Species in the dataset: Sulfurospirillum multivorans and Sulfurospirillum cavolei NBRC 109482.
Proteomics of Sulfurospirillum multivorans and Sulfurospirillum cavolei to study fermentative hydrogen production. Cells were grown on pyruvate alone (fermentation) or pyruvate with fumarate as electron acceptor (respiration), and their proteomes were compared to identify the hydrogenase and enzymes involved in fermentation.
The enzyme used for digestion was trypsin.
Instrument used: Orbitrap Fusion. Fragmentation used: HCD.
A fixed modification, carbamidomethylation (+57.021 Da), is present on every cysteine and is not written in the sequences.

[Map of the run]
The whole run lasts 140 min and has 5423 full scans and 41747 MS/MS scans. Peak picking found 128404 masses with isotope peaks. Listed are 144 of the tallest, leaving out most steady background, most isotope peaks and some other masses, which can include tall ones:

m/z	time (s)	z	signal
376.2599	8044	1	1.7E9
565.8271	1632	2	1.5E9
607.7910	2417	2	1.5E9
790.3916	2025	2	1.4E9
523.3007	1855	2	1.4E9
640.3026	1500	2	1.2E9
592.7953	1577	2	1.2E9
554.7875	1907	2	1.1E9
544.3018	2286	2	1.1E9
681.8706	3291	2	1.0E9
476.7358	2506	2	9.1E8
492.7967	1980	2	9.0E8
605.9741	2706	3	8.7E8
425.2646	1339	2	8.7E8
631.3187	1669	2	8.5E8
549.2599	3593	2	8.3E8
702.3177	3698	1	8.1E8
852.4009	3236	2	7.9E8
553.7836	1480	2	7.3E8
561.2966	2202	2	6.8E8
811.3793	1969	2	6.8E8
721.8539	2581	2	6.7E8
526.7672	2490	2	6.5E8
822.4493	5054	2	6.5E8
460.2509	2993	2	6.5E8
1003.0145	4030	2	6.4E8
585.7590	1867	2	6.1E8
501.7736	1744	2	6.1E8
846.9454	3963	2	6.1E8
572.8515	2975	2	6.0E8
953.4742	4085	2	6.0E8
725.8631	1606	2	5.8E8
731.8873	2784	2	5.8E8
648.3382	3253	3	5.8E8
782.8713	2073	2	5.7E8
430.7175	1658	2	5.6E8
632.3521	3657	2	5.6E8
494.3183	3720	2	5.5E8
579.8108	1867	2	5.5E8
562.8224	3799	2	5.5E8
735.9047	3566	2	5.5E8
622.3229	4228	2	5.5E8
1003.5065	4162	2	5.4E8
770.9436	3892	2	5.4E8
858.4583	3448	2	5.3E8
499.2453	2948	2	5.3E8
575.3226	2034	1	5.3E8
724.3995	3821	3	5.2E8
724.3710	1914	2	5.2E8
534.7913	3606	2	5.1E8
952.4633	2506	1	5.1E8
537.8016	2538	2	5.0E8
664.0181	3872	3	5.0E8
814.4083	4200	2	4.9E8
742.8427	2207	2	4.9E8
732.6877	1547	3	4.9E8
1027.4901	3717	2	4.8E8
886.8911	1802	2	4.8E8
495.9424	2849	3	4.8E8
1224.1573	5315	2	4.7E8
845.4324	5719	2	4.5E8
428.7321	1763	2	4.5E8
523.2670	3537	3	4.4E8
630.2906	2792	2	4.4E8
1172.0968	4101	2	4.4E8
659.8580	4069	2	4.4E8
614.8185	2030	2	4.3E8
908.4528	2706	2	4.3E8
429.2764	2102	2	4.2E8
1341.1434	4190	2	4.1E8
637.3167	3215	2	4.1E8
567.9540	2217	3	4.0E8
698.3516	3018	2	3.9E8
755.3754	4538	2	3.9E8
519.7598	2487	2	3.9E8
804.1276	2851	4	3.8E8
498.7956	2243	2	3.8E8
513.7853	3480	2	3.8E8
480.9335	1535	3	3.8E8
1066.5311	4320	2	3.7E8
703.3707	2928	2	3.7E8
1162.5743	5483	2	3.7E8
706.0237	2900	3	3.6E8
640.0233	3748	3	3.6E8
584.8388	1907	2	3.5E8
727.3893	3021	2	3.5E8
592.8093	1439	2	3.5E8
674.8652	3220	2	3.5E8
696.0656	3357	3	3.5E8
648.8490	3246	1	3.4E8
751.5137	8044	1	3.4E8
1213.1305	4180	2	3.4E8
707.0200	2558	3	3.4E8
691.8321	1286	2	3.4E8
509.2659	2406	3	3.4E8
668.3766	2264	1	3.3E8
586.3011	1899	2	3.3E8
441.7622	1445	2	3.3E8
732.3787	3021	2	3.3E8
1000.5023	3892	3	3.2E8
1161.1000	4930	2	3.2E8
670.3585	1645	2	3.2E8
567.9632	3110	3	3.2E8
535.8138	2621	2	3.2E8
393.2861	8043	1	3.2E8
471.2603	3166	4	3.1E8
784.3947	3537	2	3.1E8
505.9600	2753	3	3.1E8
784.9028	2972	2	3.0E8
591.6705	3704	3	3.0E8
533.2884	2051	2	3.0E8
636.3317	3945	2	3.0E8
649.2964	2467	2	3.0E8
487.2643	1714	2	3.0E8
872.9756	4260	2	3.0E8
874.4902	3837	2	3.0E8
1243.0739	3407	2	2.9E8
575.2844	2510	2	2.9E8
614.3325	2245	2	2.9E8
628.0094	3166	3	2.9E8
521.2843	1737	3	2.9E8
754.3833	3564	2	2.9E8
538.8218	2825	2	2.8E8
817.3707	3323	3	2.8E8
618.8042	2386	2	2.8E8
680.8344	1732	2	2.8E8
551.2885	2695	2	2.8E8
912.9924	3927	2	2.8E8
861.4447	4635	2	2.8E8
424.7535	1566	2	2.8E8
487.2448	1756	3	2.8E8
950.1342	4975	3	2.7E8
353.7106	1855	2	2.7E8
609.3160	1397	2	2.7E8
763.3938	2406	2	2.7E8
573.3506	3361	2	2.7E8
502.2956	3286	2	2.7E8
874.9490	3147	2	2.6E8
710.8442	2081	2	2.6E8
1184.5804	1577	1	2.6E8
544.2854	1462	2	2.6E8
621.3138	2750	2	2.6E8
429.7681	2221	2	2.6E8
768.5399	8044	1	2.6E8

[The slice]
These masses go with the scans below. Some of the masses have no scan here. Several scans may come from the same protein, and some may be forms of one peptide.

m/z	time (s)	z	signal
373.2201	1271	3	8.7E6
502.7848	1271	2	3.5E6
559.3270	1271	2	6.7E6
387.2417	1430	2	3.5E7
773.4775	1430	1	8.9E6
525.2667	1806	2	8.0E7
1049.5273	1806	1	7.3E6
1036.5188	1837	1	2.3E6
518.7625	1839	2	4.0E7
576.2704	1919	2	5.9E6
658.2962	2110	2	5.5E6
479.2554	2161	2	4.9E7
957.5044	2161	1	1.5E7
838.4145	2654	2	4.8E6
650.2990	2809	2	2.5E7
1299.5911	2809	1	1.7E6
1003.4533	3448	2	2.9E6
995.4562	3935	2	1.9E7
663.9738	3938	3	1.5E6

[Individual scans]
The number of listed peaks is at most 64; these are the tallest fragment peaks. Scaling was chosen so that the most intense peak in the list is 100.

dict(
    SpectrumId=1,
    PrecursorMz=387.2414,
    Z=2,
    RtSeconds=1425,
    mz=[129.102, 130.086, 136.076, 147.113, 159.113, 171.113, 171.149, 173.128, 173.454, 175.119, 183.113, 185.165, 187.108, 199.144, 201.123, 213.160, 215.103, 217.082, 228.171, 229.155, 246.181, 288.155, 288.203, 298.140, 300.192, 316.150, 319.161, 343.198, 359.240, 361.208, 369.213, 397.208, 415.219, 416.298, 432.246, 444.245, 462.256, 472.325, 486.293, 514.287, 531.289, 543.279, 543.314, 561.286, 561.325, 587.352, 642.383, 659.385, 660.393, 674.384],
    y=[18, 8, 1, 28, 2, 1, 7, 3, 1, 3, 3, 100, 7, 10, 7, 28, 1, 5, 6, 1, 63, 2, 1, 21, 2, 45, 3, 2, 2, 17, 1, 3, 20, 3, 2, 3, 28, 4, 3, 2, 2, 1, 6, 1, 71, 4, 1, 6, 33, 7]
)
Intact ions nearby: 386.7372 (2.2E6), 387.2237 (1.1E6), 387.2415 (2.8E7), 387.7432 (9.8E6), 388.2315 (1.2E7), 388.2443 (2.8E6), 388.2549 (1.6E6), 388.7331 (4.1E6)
Leading candidate: IVVTDVK (confident, 99%)
Source protein: NosL family protein (SMUL_3232, A0AA86ARI7)
Explained peaks: y1-H2O at 129.102, y1-NH3 at 130.086, y1 at 147.113, int VV-CO at 171.149, int VT-CO at 173.128, int VT-H2O at 183.113, a2 at 185.165, int DV-CO at 187.108, int VV at 199.144, int VT at 201.123, b2 at 213.160, int DV at 215.103, int TD at 217.082, y2-H2O at 228.171, y2-NH3 at 229.155, y2 at 246.181, int VTD-H2O at 298.140, int VVT at 300.192, int VTD at 316.150, y3-H2O at 343.198, y3 at 361.208, int VVTD at 415.219, y4-H2O at 444.245, y4 at 462.256, y5-H2O at 543.314, y5 at 561.325, y6-H2O at 642.383, y6 at 660.393

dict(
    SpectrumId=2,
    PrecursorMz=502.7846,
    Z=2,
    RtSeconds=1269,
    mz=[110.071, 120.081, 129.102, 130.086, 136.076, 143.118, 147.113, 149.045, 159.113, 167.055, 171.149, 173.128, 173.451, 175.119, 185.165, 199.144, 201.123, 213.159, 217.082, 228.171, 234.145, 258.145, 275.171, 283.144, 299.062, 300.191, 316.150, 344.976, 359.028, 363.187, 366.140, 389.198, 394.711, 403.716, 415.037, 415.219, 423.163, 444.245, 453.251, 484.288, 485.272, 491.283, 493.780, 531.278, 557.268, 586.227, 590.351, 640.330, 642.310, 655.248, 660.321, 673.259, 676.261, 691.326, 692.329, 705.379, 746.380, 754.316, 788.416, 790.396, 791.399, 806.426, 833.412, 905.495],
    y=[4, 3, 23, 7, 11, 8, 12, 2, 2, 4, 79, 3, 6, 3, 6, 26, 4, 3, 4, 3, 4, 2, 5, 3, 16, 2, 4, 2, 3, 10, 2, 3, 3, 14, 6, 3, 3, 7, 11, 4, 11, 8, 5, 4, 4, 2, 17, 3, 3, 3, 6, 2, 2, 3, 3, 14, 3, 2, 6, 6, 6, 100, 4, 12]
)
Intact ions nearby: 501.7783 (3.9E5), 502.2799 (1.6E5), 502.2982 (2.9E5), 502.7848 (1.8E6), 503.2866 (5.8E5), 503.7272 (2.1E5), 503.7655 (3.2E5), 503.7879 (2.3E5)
Leading candidate: VVTDVKSEK (confident, 99%)
Source protein: NosL family protein (SMUL_3232, A0AA86ARI7)
Explained peaks: y1-H2O at 129.102, y1-NH3 at 130.086, y1 at 147.113, a2 at 171.149, int VT-CO at 173.128, b2 at 199.144, int VT at 201.123, int TD at 217.082, int VK at 228.171, y2-H2O at 258.145, b3 at 300.191, int VTD at 316.150, y3 at 363.187, y7-H2O²⁺ at 394.711, y7²⁺ at 403.716, b4 at 415.219, y8-H2O²⁺ at 444.245, y8²⁺ at 453.251, y4 at 491.283, prec-H2O²⁺ at 493.780, y5 at 590.351, y6 at 705.379, y7-H2O at 788.416, y7 at 806.426, y8 at 905.495

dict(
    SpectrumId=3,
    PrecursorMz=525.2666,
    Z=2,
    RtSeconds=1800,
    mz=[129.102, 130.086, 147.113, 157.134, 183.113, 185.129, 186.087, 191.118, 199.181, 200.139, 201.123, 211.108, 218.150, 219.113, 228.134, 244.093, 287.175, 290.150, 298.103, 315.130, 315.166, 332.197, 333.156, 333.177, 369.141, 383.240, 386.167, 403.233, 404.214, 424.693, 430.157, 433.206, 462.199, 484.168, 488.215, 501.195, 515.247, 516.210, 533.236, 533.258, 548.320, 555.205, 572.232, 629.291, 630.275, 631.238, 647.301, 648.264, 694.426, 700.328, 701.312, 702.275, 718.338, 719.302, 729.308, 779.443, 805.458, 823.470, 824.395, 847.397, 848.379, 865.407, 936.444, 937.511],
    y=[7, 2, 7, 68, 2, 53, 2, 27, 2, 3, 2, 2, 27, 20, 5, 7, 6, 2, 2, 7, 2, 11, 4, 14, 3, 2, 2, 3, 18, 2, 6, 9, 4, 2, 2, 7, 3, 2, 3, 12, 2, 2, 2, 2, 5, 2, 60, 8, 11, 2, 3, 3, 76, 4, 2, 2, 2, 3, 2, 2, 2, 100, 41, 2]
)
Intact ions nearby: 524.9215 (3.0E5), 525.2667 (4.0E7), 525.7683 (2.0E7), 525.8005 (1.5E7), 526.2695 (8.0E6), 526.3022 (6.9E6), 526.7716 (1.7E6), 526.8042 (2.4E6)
Leading candidate: LAFANEADAK (confident, 99%)
Source protein: NosL family protein (SMUL_3232, A0AA86ARI7)
Explained peaks: y1-H2O at 129.102, y1-NH3 at 130.086, y1 at 147.113, a2 at 157.134, b2 at 185.129, int AN at 186.087, int AF-CO at 191.118, y2-H2O at 200.139, y2-NH3 at 201.123, y2 at 218.150, int AF at 219.113, int NE at 244.093, int AFA at 290.150, int ANE at 315.130, y3-H2O at 315.166, b3 at 332.197, int FAN at 333.156, y3 at 333.177, int ANEA at 386.167, b4 at 403.233, y4 at 404.214, y8-NH3²⁺ at 424.693, int NEAD at 430.157, y8²⁺ at 433.206, int FANE at 462.199, y5-H2O at 515.247, y5 at 533.258, b6-NH3 at 629.291, y6-NH3 at 630.275, y6 at 647.301, b7-NH3 at 700.328, y7-NH3 at 701.312, y7 at 718.338, y8-H2O at 847.397, y8-NH3 at 848.379, y8 at 865.407, y9 at 936.444

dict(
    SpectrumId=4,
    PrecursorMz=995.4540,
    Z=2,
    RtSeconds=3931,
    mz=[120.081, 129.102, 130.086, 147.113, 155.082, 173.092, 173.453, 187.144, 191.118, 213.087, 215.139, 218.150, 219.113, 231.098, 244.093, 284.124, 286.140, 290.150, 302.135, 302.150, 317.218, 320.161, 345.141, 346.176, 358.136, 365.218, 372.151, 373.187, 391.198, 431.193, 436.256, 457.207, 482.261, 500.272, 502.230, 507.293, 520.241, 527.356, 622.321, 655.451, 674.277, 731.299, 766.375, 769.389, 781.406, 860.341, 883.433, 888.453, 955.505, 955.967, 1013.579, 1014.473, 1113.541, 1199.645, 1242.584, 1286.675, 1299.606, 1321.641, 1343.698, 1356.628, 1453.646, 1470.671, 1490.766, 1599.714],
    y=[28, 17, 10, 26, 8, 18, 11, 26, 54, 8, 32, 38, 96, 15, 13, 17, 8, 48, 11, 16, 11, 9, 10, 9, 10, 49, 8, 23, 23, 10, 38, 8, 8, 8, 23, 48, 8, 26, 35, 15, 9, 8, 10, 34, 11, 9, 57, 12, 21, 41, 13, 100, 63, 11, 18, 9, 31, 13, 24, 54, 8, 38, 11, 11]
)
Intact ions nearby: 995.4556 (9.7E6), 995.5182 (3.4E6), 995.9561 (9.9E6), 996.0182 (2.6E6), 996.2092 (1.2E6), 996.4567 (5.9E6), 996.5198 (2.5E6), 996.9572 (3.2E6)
Leading candidate: AFATENGGEVMNFDAAFAK (confident, 99%)
Source protein: NosL family protein (SMUL_3232, A0AA86ARI7)
Explained peaks: Imm-F at 120.081, y1-H2O at 129.102, y1-NH3 at 130.086, y1 at 147.113, int AT-H2O at 155.082, int AT at 173.092, a2 at 191.118, int TE-H2O at 213.087, y2 at 218.150, b2 at 219.113, int TE at 231.098, int EN at 244.093, int ATE-H2O at 284.124, int GEV at 286.140, b3 at 290.150, int ATE at 302.135, int FAT-H2O at 302.150, int FAT at 320.161, int TEN at 345.141, int ENGG at 358.136, y3 at 365.218, b4-H2O at 373.187, b4 at 391.198, y4 at 436.256, b5-H2O at 502.230, y5 at 507.293, b5 at 520.241, y6 at 622.321, b7-NH3 at 674.277, b8-NH3 at 731.299, y7 at 769.389, b9-NH3 at 860.341, y8 at 883.433, y9 at 1014.473, y10 at 1113.541, y11 at 1242.584, y12 at 1299.606, y13 at 1356.628, y14-NH3 at 1453.646, y14 at 1470.671, y15 at 1599.714
Probably co-isolated: TIVDAFGSGEGWDKPIGLK/2 at m/z 995.52, with b2 at 215.139, y3 at 317.218, b5 at 500.272, y5 at 527.356, y6 at 655.451, y9 at 1013.579, y11 at 1199.645, y12 at 1286.675, y13 at 1343.698, y14 at 1490.766

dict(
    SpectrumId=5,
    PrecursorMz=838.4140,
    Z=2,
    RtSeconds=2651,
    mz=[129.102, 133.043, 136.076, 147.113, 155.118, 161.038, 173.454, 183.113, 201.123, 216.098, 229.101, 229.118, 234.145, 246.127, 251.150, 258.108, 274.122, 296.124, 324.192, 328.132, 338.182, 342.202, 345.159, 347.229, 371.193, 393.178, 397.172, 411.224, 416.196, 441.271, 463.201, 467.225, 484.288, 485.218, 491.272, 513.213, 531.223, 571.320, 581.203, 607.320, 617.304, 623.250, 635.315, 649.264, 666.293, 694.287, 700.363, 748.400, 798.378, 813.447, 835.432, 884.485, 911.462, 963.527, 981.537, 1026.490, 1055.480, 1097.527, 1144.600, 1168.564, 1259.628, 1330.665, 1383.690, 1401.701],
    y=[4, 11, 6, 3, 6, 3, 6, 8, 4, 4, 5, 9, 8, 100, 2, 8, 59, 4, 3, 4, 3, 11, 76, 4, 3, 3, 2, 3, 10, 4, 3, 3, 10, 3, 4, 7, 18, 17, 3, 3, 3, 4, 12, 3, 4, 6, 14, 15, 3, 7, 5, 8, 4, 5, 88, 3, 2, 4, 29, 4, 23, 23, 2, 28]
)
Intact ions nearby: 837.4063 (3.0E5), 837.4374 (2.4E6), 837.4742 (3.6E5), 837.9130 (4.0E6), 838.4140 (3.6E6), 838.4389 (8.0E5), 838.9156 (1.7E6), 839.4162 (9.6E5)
Leading candidate: CLAADYPAIESHISK selected as M+1 (confident, 99%)
Source protein: NosL family protein (SMUL_3232, A0AA86ARI7)
Explained peaks: y1-H2O at 129.102, a1 at 133.043, Imm-Y at 136.076, y1 at 147.113, int IS-H2O at 183.113, int IS at 201.123, y2 at 234.145, a2 at 246.127, int HI at 251.150, int AAD at 258.108, b2 at 274.122, int SHI at 338.182, b3 at 345.159, y3 at 347.229, int LAAD at 371.193, int PAIE at 411.224, b4 at 416.196, int IESH at 467.225, y4 at 484.288, y9²⁺ at 491.272, b5-H2O at 513.213, b5 at 531.223, y5 at 571.320, int PAIESH at 635.315, a6 at 666.293, b6 at 694.287, y6 at 700.363, y7 at 813.447, y8 at 884.485, y9-H2O at 963.527, y9 at 981.537, y10 at 1144.600, y11 at 1259.628, y12 at 1330.665, y13-H2O at 1383.690, y13 at 1401.701

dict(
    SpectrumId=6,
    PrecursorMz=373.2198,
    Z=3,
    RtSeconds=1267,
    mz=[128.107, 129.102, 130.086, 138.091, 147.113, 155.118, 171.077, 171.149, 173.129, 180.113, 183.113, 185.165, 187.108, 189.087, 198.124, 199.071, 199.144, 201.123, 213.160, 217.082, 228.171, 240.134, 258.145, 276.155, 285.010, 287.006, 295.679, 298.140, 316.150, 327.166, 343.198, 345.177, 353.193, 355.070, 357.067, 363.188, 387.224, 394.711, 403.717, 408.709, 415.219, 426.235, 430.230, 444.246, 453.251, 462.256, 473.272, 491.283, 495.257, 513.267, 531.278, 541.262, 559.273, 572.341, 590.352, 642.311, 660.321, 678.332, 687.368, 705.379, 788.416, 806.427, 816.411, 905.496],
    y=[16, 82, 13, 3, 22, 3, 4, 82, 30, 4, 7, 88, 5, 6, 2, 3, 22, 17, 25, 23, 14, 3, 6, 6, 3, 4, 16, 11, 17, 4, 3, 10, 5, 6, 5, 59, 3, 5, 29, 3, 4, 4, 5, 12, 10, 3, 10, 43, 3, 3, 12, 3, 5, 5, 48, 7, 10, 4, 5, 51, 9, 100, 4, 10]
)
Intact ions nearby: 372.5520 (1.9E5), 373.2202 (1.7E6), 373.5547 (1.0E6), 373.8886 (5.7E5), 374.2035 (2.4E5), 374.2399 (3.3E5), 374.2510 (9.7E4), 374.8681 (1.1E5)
Compared with scan 2, the neutral mass is about 113.08 Da heavier. The two peak together, so the shorter may have broken off the longer in the ion source. Recurring here: scan 2's y3, y4, y5, y6, y7, y7²⁺, y8 and y8²⁺.
Leading candidate: IVVTDVKSEK (confident, 99%)
Source protein: NosL family protein (SMUL_3232, A0AA86ARI7)
Explained peaks: y1-H2O at 129.102, y1-NH3 at 130.086, y1 at 147.113, int VV-CO at 171.149, int VT-CO at 173.129, int VT-H2O at 183.113, a2 at 185.165, int TD-CO at 189.087, int TD-H2O at 199.071, int VV at 199.144, int VT at 201.123, b2 at 213.160, int TD at 217.082, int VK at 228.171, y2-H2O at 258.145, y2 at 276.155, y5²⁺ at 295.679, int VTD-H2O at 298.140, int VTD at 316.150, int DVK at 343.198, y3-H2O at 345.177, y6²⁺ at 353.193, y3 at 363.188, y7-H2O²⁺ at 394.711, y7²⁺ at 403.717, int VVTD at 415.219, int DVKS at 430.230, y8-H2O²⁺ at 444.246, y8²⁺ at 453.251, y4-H2O at 473.272, y4 at 491.283, y5-H2O at 572.341, y5 at 590.352, y6-H2O at 687.368, y6 at 705.379, y7-H2O at 788.416, y7 at 806.427, y8 at 905.496

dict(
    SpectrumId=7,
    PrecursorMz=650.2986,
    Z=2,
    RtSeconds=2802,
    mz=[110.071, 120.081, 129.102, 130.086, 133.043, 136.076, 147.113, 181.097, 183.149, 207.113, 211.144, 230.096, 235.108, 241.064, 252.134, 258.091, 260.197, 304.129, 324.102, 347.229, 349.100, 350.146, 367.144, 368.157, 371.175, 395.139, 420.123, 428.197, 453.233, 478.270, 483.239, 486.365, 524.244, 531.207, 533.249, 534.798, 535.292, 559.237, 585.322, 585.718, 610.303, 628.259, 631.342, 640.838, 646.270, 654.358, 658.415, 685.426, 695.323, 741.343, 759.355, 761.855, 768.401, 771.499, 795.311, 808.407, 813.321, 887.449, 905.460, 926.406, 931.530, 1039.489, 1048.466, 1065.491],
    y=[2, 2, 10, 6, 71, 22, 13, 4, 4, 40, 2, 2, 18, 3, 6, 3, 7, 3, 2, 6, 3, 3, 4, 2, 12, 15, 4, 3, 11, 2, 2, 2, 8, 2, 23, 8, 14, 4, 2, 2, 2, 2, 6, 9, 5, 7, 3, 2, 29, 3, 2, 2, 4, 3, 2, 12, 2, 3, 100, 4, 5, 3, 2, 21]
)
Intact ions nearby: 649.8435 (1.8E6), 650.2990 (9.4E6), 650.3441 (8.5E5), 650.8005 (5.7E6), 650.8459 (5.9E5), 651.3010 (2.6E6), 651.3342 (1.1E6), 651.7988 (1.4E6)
Leading candidate: AYCPICGMSLK (confident, 99%)
Source protein: NosL family protein (SMUL_3232, A0AA86ARI7)
Explained peaks: y1-H2O at 129.102, y1-NH3 at 130.086, Imm-C(cam) at 133.043, Imm-Y at 136.076, y1 at 147.113, int PI-CO at 183.149, a2 at 207.113, int PI at 211.144, int CP-CO at 230.096, b2 at 235.108, int CP at 258.091, y2 at 260.197, int YC at 324.102, y3 at 347.229, int CGM at 349.100, a3 at 367.144, int CPI at 371.175, b3 at 395.139, int PICG at 428.197, y8²⁺ at 453.233, y4 at 478.270, y9-H2O²⁺ at 524.244, int CPIC at 531.207, y9²⁺ at 533.249, y5 at 535.292, int PICGM at 559.237, int PICGMS at 646.270, y6 at 695.323, y7 at 808.407, y8-H2O at 887.449, y8 at 905.460, y9-NH3 at 1048.466, y9 at 1065.491

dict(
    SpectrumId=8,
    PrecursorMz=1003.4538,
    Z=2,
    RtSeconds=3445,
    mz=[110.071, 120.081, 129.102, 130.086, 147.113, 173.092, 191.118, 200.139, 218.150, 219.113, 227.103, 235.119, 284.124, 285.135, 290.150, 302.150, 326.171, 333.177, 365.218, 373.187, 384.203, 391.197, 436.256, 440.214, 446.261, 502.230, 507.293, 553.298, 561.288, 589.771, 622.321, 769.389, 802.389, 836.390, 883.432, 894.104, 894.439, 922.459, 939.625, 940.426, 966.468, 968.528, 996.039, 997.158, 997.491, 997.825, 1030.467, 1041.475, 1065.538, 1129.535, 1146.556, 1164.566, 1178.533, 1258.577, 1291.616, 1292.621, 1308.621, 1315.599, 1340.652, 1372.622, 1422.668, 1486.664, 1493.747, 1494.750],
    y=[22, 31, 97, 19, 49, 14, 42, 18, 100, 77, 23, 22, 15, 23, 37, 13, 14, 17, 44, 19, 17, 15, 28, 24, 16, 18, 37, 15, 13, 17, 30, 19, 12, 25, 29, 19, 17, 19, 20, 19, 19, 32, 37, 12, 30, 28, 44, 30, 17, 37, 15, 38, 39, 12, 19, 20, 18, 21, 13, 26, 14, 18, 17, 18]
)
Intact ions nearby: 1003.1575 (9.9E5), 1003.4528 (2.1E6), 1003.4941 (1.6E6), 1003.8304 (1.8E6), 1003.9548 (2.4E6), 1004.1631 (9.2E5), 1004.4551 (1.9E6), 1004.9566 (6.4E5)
Relative to scan 4, this peptide measures about 16.00 Da heavier. Recurring here: that scan's y1, y2, y3, y4, y5, y6, y7 and y8. Shifted by that mass: that scan's y9 to 1030.467, y10 to 1129.535, y11 to 1258.577, y12 to 1315.599, y13 to 1372.622.
Leading candidate: AFATENGGEVM(ox)NFDAAFAK (confident, 99%)
Source protein: NosL family protein (SMUL_3232, A0AA86ARI7)
Explained peaks: Imm-F at 120.081, y1-H2O at 129.102, y1-NH3 at 130.086, y1 at 147.113, int AT at 173.092, a2 at 191.118, y2-H2O at 200.139, y2 at 218.150, b2 at 219.113, b3 at 290.150, y3 at 365.218, b4-H2O at 373.187, b4 at 391.197, y4 at 436.256, b5-H2O at 502.230, y5 at 507.293, y6 at 622.321, y7 at 769.389, y8 at 883.432, y9-CH4SO at 966.468, y9 at 1030.467, y10-CH4SO at 1065.538, y10 at 1129.535, y11 at 1258.577, y13-CH4SO at 1308.621, y12 at 1315.599, y13 at 1372.622, y14-CH4SO at 1422.668, y14 at 1486.664
Probably co-isolated: EAKPHNSESALPEVNILHTTYDDLDAK/3 at m/z 1003.16, with y3 at 333.177, y4 at 446.261, y5 at 561.288, y8 at 940.426, y9 at 1041.475, b11 at 1164.566, y10 at 1178.533, y11 at 1291.616

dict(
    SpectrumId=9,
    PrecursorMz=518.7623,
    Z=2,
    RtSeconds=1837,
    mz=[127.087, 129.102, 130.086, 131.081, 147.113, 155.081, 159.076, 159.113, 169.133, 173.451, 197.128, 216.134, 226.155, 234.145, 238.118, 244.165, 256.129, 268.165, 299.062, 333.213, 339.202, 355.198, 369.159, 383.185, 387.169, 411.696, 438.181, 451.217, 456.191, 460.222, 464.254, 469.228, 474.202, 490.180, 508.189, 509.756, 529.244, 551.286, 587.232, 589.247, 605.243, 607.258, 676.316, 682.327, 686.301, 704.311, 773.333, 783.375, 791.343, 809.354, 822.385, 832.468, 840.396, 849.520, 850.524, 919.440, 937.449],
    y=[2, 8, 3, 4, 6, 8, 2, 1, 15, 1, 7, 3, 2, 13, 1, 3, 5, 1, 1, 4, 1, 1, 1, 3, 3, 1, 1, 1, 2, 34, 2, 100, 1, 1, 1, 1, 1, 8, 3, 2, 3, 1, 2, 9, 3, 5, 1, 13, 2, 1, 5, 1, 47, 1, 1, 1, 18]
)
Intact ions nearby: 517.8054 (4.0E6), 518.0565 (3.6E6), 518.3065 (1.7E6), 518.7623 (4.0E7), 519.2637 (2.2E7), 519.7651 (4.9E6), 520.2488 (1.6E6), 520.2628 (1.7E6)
Leading candidate: VPGTMSMVSK (confident, 99%)
Source protein: NosL family protein (SMUL_3232, A0AA86ARI7)
Explained peaks: int PG-CO at 127.087, y1-H2O at 129.102, y1-NH3 at 130.086, int GT-CO at 131.081, y1 at 147.113, int PG at 155.081, int GT at 159.076, a2 at 169.133, b2 at 197.128, y2-H2O at 216.134, a3 at 226.155, y2 at 234.145, int PGT-H2O at 238.118, int PGT at 256.129, y3 at 333.213, b4 at 355.198, y7-H2O²⁺ at 383.185, int PGTM at 387.169, y8-H2O²⁺ at 411.696, y9-H2O²⁺ at 460.222, y4 at 464.254, y9²⁺ at 469.228, int PGTMS at 474.202, prec-H2O²⁺ at 509.756, y5 at 551.286, int PGTMSM at 605.243, a7 at 676.316, y6 at 682.327, b7-H2O at 686.301, b7 at 704.311, y7 at 783.375, y8-H2O at 822.385, y8 at 840.396, y9-H2O at 919.440, y9 at 937.449

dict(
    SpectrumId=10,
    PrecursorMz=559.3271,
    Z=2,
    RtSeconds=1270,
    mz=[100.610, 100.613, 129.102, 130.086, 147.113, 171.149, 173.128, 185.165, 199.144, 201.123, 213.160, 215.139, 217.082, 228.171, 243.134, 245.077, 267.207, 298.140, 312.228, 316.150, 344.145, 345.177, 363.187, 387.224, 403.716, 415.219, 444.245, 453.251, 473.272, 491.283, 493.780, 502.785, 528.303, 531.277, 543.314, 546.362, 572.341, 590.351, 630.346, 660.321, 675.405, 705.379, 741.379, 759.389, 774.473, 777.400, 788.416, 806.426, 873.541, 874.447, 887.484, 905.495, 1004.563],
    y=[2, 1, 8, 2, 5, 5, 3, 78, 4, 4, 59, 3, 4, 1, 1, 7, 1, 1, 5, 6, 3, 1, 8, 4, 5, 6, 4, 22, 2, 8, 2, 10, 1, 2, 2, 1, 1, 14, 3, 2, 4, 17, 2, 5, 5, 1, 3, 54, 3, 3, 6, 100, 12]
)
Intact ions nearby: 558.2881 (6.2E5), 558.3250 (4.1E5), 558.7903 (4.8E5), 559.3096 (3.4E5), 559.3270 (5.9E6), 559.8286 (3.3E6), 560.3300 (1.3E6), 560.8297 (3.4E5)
Same neutral mass as scan 6, at another charge and at about the same time. Shared peaks include scan 6's y3, y4, y5, y6, y7, y7²⁺, y8 and y8²⁺.
Leading candidate: IVVTDVKSEK (confident, 99%)
Source protein: NosL family protein (SMUL_3232, A0AA86ARI7)
Explained peaks: y1-H2O at 129.102, y1-NH3 at 130.086, y1 at 147.113, int VV-CO at 171.149, int VT-CO at 173.128, a2 at 185.165, int VV at 199.144, int VT at 201.123, b2 at 213.160, int TD at 217.082, int VK at 228.171, int VTD-H2O at 298.140, b3 at 312.228, int VTD at 316.150, y3-H2O at 345.177, y3 at 363.187, y7²⁺ at 403.716, int VVTD at 415.219, y8-H2O²⁺ at 444.245, y8²⁺ at 453.251, y4-H2O at 473.272, y4 at 491.283, y9-H2O²⁺ at 493.780, y9²⁺ at 502.785, b5 at 528.303, y5-H2O at 572.341, y5 at 590.351, y6 at 705.379, y7-H2O at 788.416, y7 at 806.426, y8-H2O at 887.484, y8 at 905.495, y9 at 1004.563

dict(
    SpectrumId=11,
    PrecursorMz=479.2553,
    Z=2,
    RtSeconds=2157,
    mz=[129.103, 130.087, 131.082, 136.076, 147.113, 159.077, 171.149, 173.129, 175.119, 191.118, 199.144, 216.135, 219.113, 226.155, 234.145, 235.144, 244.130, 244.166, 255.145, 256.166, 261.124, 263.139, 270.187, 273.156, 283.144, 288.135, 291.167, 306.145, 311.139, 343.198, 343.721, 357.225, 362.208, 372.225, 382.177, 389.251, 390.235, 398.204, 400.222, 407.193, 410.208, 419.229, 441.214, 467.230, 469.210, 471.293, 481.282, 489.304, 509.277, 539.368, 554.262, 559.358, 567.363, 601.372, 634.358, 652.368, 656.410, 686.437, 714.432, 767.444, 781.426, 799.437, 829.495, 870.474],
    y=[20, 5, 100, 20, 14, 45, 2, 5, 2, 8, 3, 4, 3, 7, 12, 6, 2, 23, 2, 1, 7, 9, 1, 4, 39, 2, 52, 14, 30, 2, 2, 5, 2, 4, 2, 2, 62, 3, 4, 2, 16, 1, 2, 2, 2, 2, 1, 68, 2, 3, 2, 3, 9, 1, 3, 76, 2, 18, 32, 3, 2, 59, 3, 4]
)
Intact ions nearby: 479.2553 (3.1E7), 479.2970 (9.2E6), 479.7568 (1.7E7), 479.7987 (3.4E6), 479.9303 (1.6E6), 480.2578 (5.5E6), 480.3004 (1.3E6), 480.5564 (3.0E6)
Leading candidate: SAFYVVGSK (confident, 99%)
Source protein: NosL family protein (SMUL_3232, A0AA86ARI7)
Explained peaks: y1-H2O at 129.103, y1-NH3 at 130.087, a2 at 131.082, Imm-Y at 136.076, y1 at 147.113, b2 at 159.077, int VV-CO at 171.149, int AF-CO at 191.118, int VV at 199.144, y2-H2O at 216.135, int AF at 219.113, y2 at 234.145, int YV-CO at 235.144, int VGS at 244.130, int VVG at 256.166, int YV at 263.139, y3-H2O at 273.156, int FY-CO at 283.144, b3-H2O at 288.135, y3 at 291.167, b3 at 306.145, int FY at 311.139, int VVGS at 343.198, int YVV at 362.208, y4-H2O at 372.225, int AFY at 382.177, y4 at 390.235, y7²⁺ at 400.222, int FYV at 410.208, int YVVG at 419.229, a4 at 441.214, b4 at 469.210, y5-H2O at 471.293, y5 at 489.304, int FYVV at 509.277, y6-H2O at 634.358, y6 at 652.368, y7-H2O at 781.426, y7 at 799.437, y8 at 870.474
Probably co-isolated: SLRPLFPK/2 at m/z 479.30, with y2 at 244.166, b3 at 357.225, b5 at 567.363, y5 at 601.372, b6 at 714.432

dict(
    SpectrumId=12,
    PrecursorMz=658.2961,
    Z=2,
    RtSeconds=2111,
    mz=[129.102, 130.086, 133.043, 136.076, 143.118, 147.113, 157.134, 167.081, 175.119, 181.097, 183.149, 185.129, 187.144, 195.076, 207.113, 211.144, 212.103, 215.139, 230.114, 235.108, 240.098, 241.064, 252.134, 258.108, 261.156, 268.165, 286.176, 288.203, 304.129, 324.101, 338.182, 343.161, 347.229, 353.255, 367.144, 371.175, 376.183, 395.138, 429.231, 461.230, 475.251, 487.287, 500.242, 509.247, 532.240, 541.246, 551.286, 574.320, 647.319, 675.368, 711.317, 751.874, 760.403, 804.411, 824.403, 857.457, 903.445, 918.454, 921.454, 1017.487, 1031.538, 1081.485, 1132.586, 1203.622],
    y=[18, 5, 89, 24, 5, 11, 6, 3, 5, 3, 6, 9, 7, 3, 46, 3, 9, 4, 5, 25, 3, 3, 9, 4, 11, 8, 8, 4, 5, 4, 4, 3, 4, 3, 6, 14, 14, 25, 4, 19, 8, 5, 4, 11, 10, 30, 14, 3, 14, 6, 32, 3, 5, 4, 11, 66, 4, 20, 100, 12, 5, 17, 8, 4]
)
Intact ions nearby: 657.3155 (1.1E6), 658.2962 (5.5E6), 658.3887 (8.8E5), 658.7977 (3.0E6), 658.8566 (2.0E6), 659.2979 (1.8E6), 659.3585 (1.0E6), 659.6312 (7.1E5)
Compared with scan 7, this peptide measures about 16.00 Da heavier. The peaks in common include scan 7's b2, b3, y1 and y3. Shifted by that mass, divided by the ion's charge: that scan's y5 to 551.286, y6 to 711.317, y7 to 824.403, y8 to 921.454, y8²⁺ to 461.230.
Leading candidate: AYCPICGM(ox)SLK (confident, 99%)
Source protein: NosL family protein (SMUL_3232, A0AA86ARI7)
Explained peaks: y1-H2O at 129.102, y1-NH3 at 130.086, Imm-C(cam) at 133.043, Imm-Y at 136.076, y1 at 147.113, int PI-CO at 183.149, a2 at 207.113, int PI at 211.144, b2 at 235.108, int YC at 324.101, y3 at 347.229, a3 at 367.144, int CPI at 371.175, b3 at 395.138, y8-CH4SO²⁺ at 429.231, y8²⁺ at 461.230, y5-CH4SO at 487.287, y9-CH4SO²⁺ at 509.247, y9-H2O²⁺ at 532.240, y9²⁺ at 541.246, y5 at 551.286, y6-CH4SO at 647.319, y6 at 711.317, y7-CH4SO at 760.403, y7 at 824.403, y8-CH4SO at 857.457, y8-H2O at 903.445, y8 at 921.454, y9-CH4SO at 1017.487, y9 at 1081.485

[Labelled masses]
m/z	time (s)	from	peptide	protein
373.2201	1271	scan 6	IVVTDVKSEK	NosL family protein (A0AA86ARI7)
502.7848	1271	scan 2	VVTDVKSEK	NosL family protein (A0AA86ARI7)
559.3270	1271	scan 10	IVVTDVKSEK	NosL family protein (A0AA86ARI7)
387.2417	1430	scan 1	IVVTDVK	NosL family protein (A0AA86ARI7)
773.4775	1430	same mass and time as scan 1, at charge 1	IVVTDVK	NosL family protein (A0AA86ARI7)
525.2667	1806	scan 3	LAFANEADAK	NosL family protein (A0AA86ARI7)
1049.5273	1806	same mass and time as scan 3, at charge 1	LAFANEADAK	NosL family protein (A0AA86ARI7)
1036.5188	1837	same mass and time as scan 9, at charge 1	VPGTMSMVSK	NosL family protein (A0AA86ARI7)
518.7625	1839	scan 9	VPGTMSMVSK	NosL family protein (A0AA86ARI7)
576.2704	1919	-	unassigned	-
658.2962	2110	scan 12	AYCPICGM(ox)SLK	NosL family protein (A0AA86ARI7)
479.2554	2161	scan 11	SAFYVVGSK	NosL family protein (A0AA86ARI7)
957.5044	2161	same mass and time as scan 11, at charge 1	SAFYVVGSK	NosL family protein (A0AA86ARI7)
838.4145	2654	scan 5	CLAADYPAIESHISK selected as M+1	NosL family protein (A0AA86ARI7)
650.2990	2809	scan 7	AYCPICGMSLK	NosL family protein (A0AA86ARI7)
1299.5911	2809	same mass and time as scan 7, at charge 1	AYCPICGMSLK	NosL family protein (A0AA86ARI7)
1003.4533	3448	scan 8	AFATENGGEVM(ox)NFDAAFAK	NosL family protein (A0AA86ARI7)
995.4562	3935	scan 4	AFATENGGEVMNFDAAFAK	NosL family protein (A0AA86ARI7)
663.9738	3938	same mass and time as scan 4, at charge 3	AFATENGGEVMNFDAAFAK	NosL family protein (A0AA86ARI7)

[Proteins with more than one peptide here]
- Scans 1, 2, 3, 4, 5, 6, 7, 8, 9, 10, 11 and 12: 9 peptides of NosL family protein (SMUL_3232, A0AA86ARI7). These scans cover residues 16-26, 50-74 and 80-127 of its 351 residues.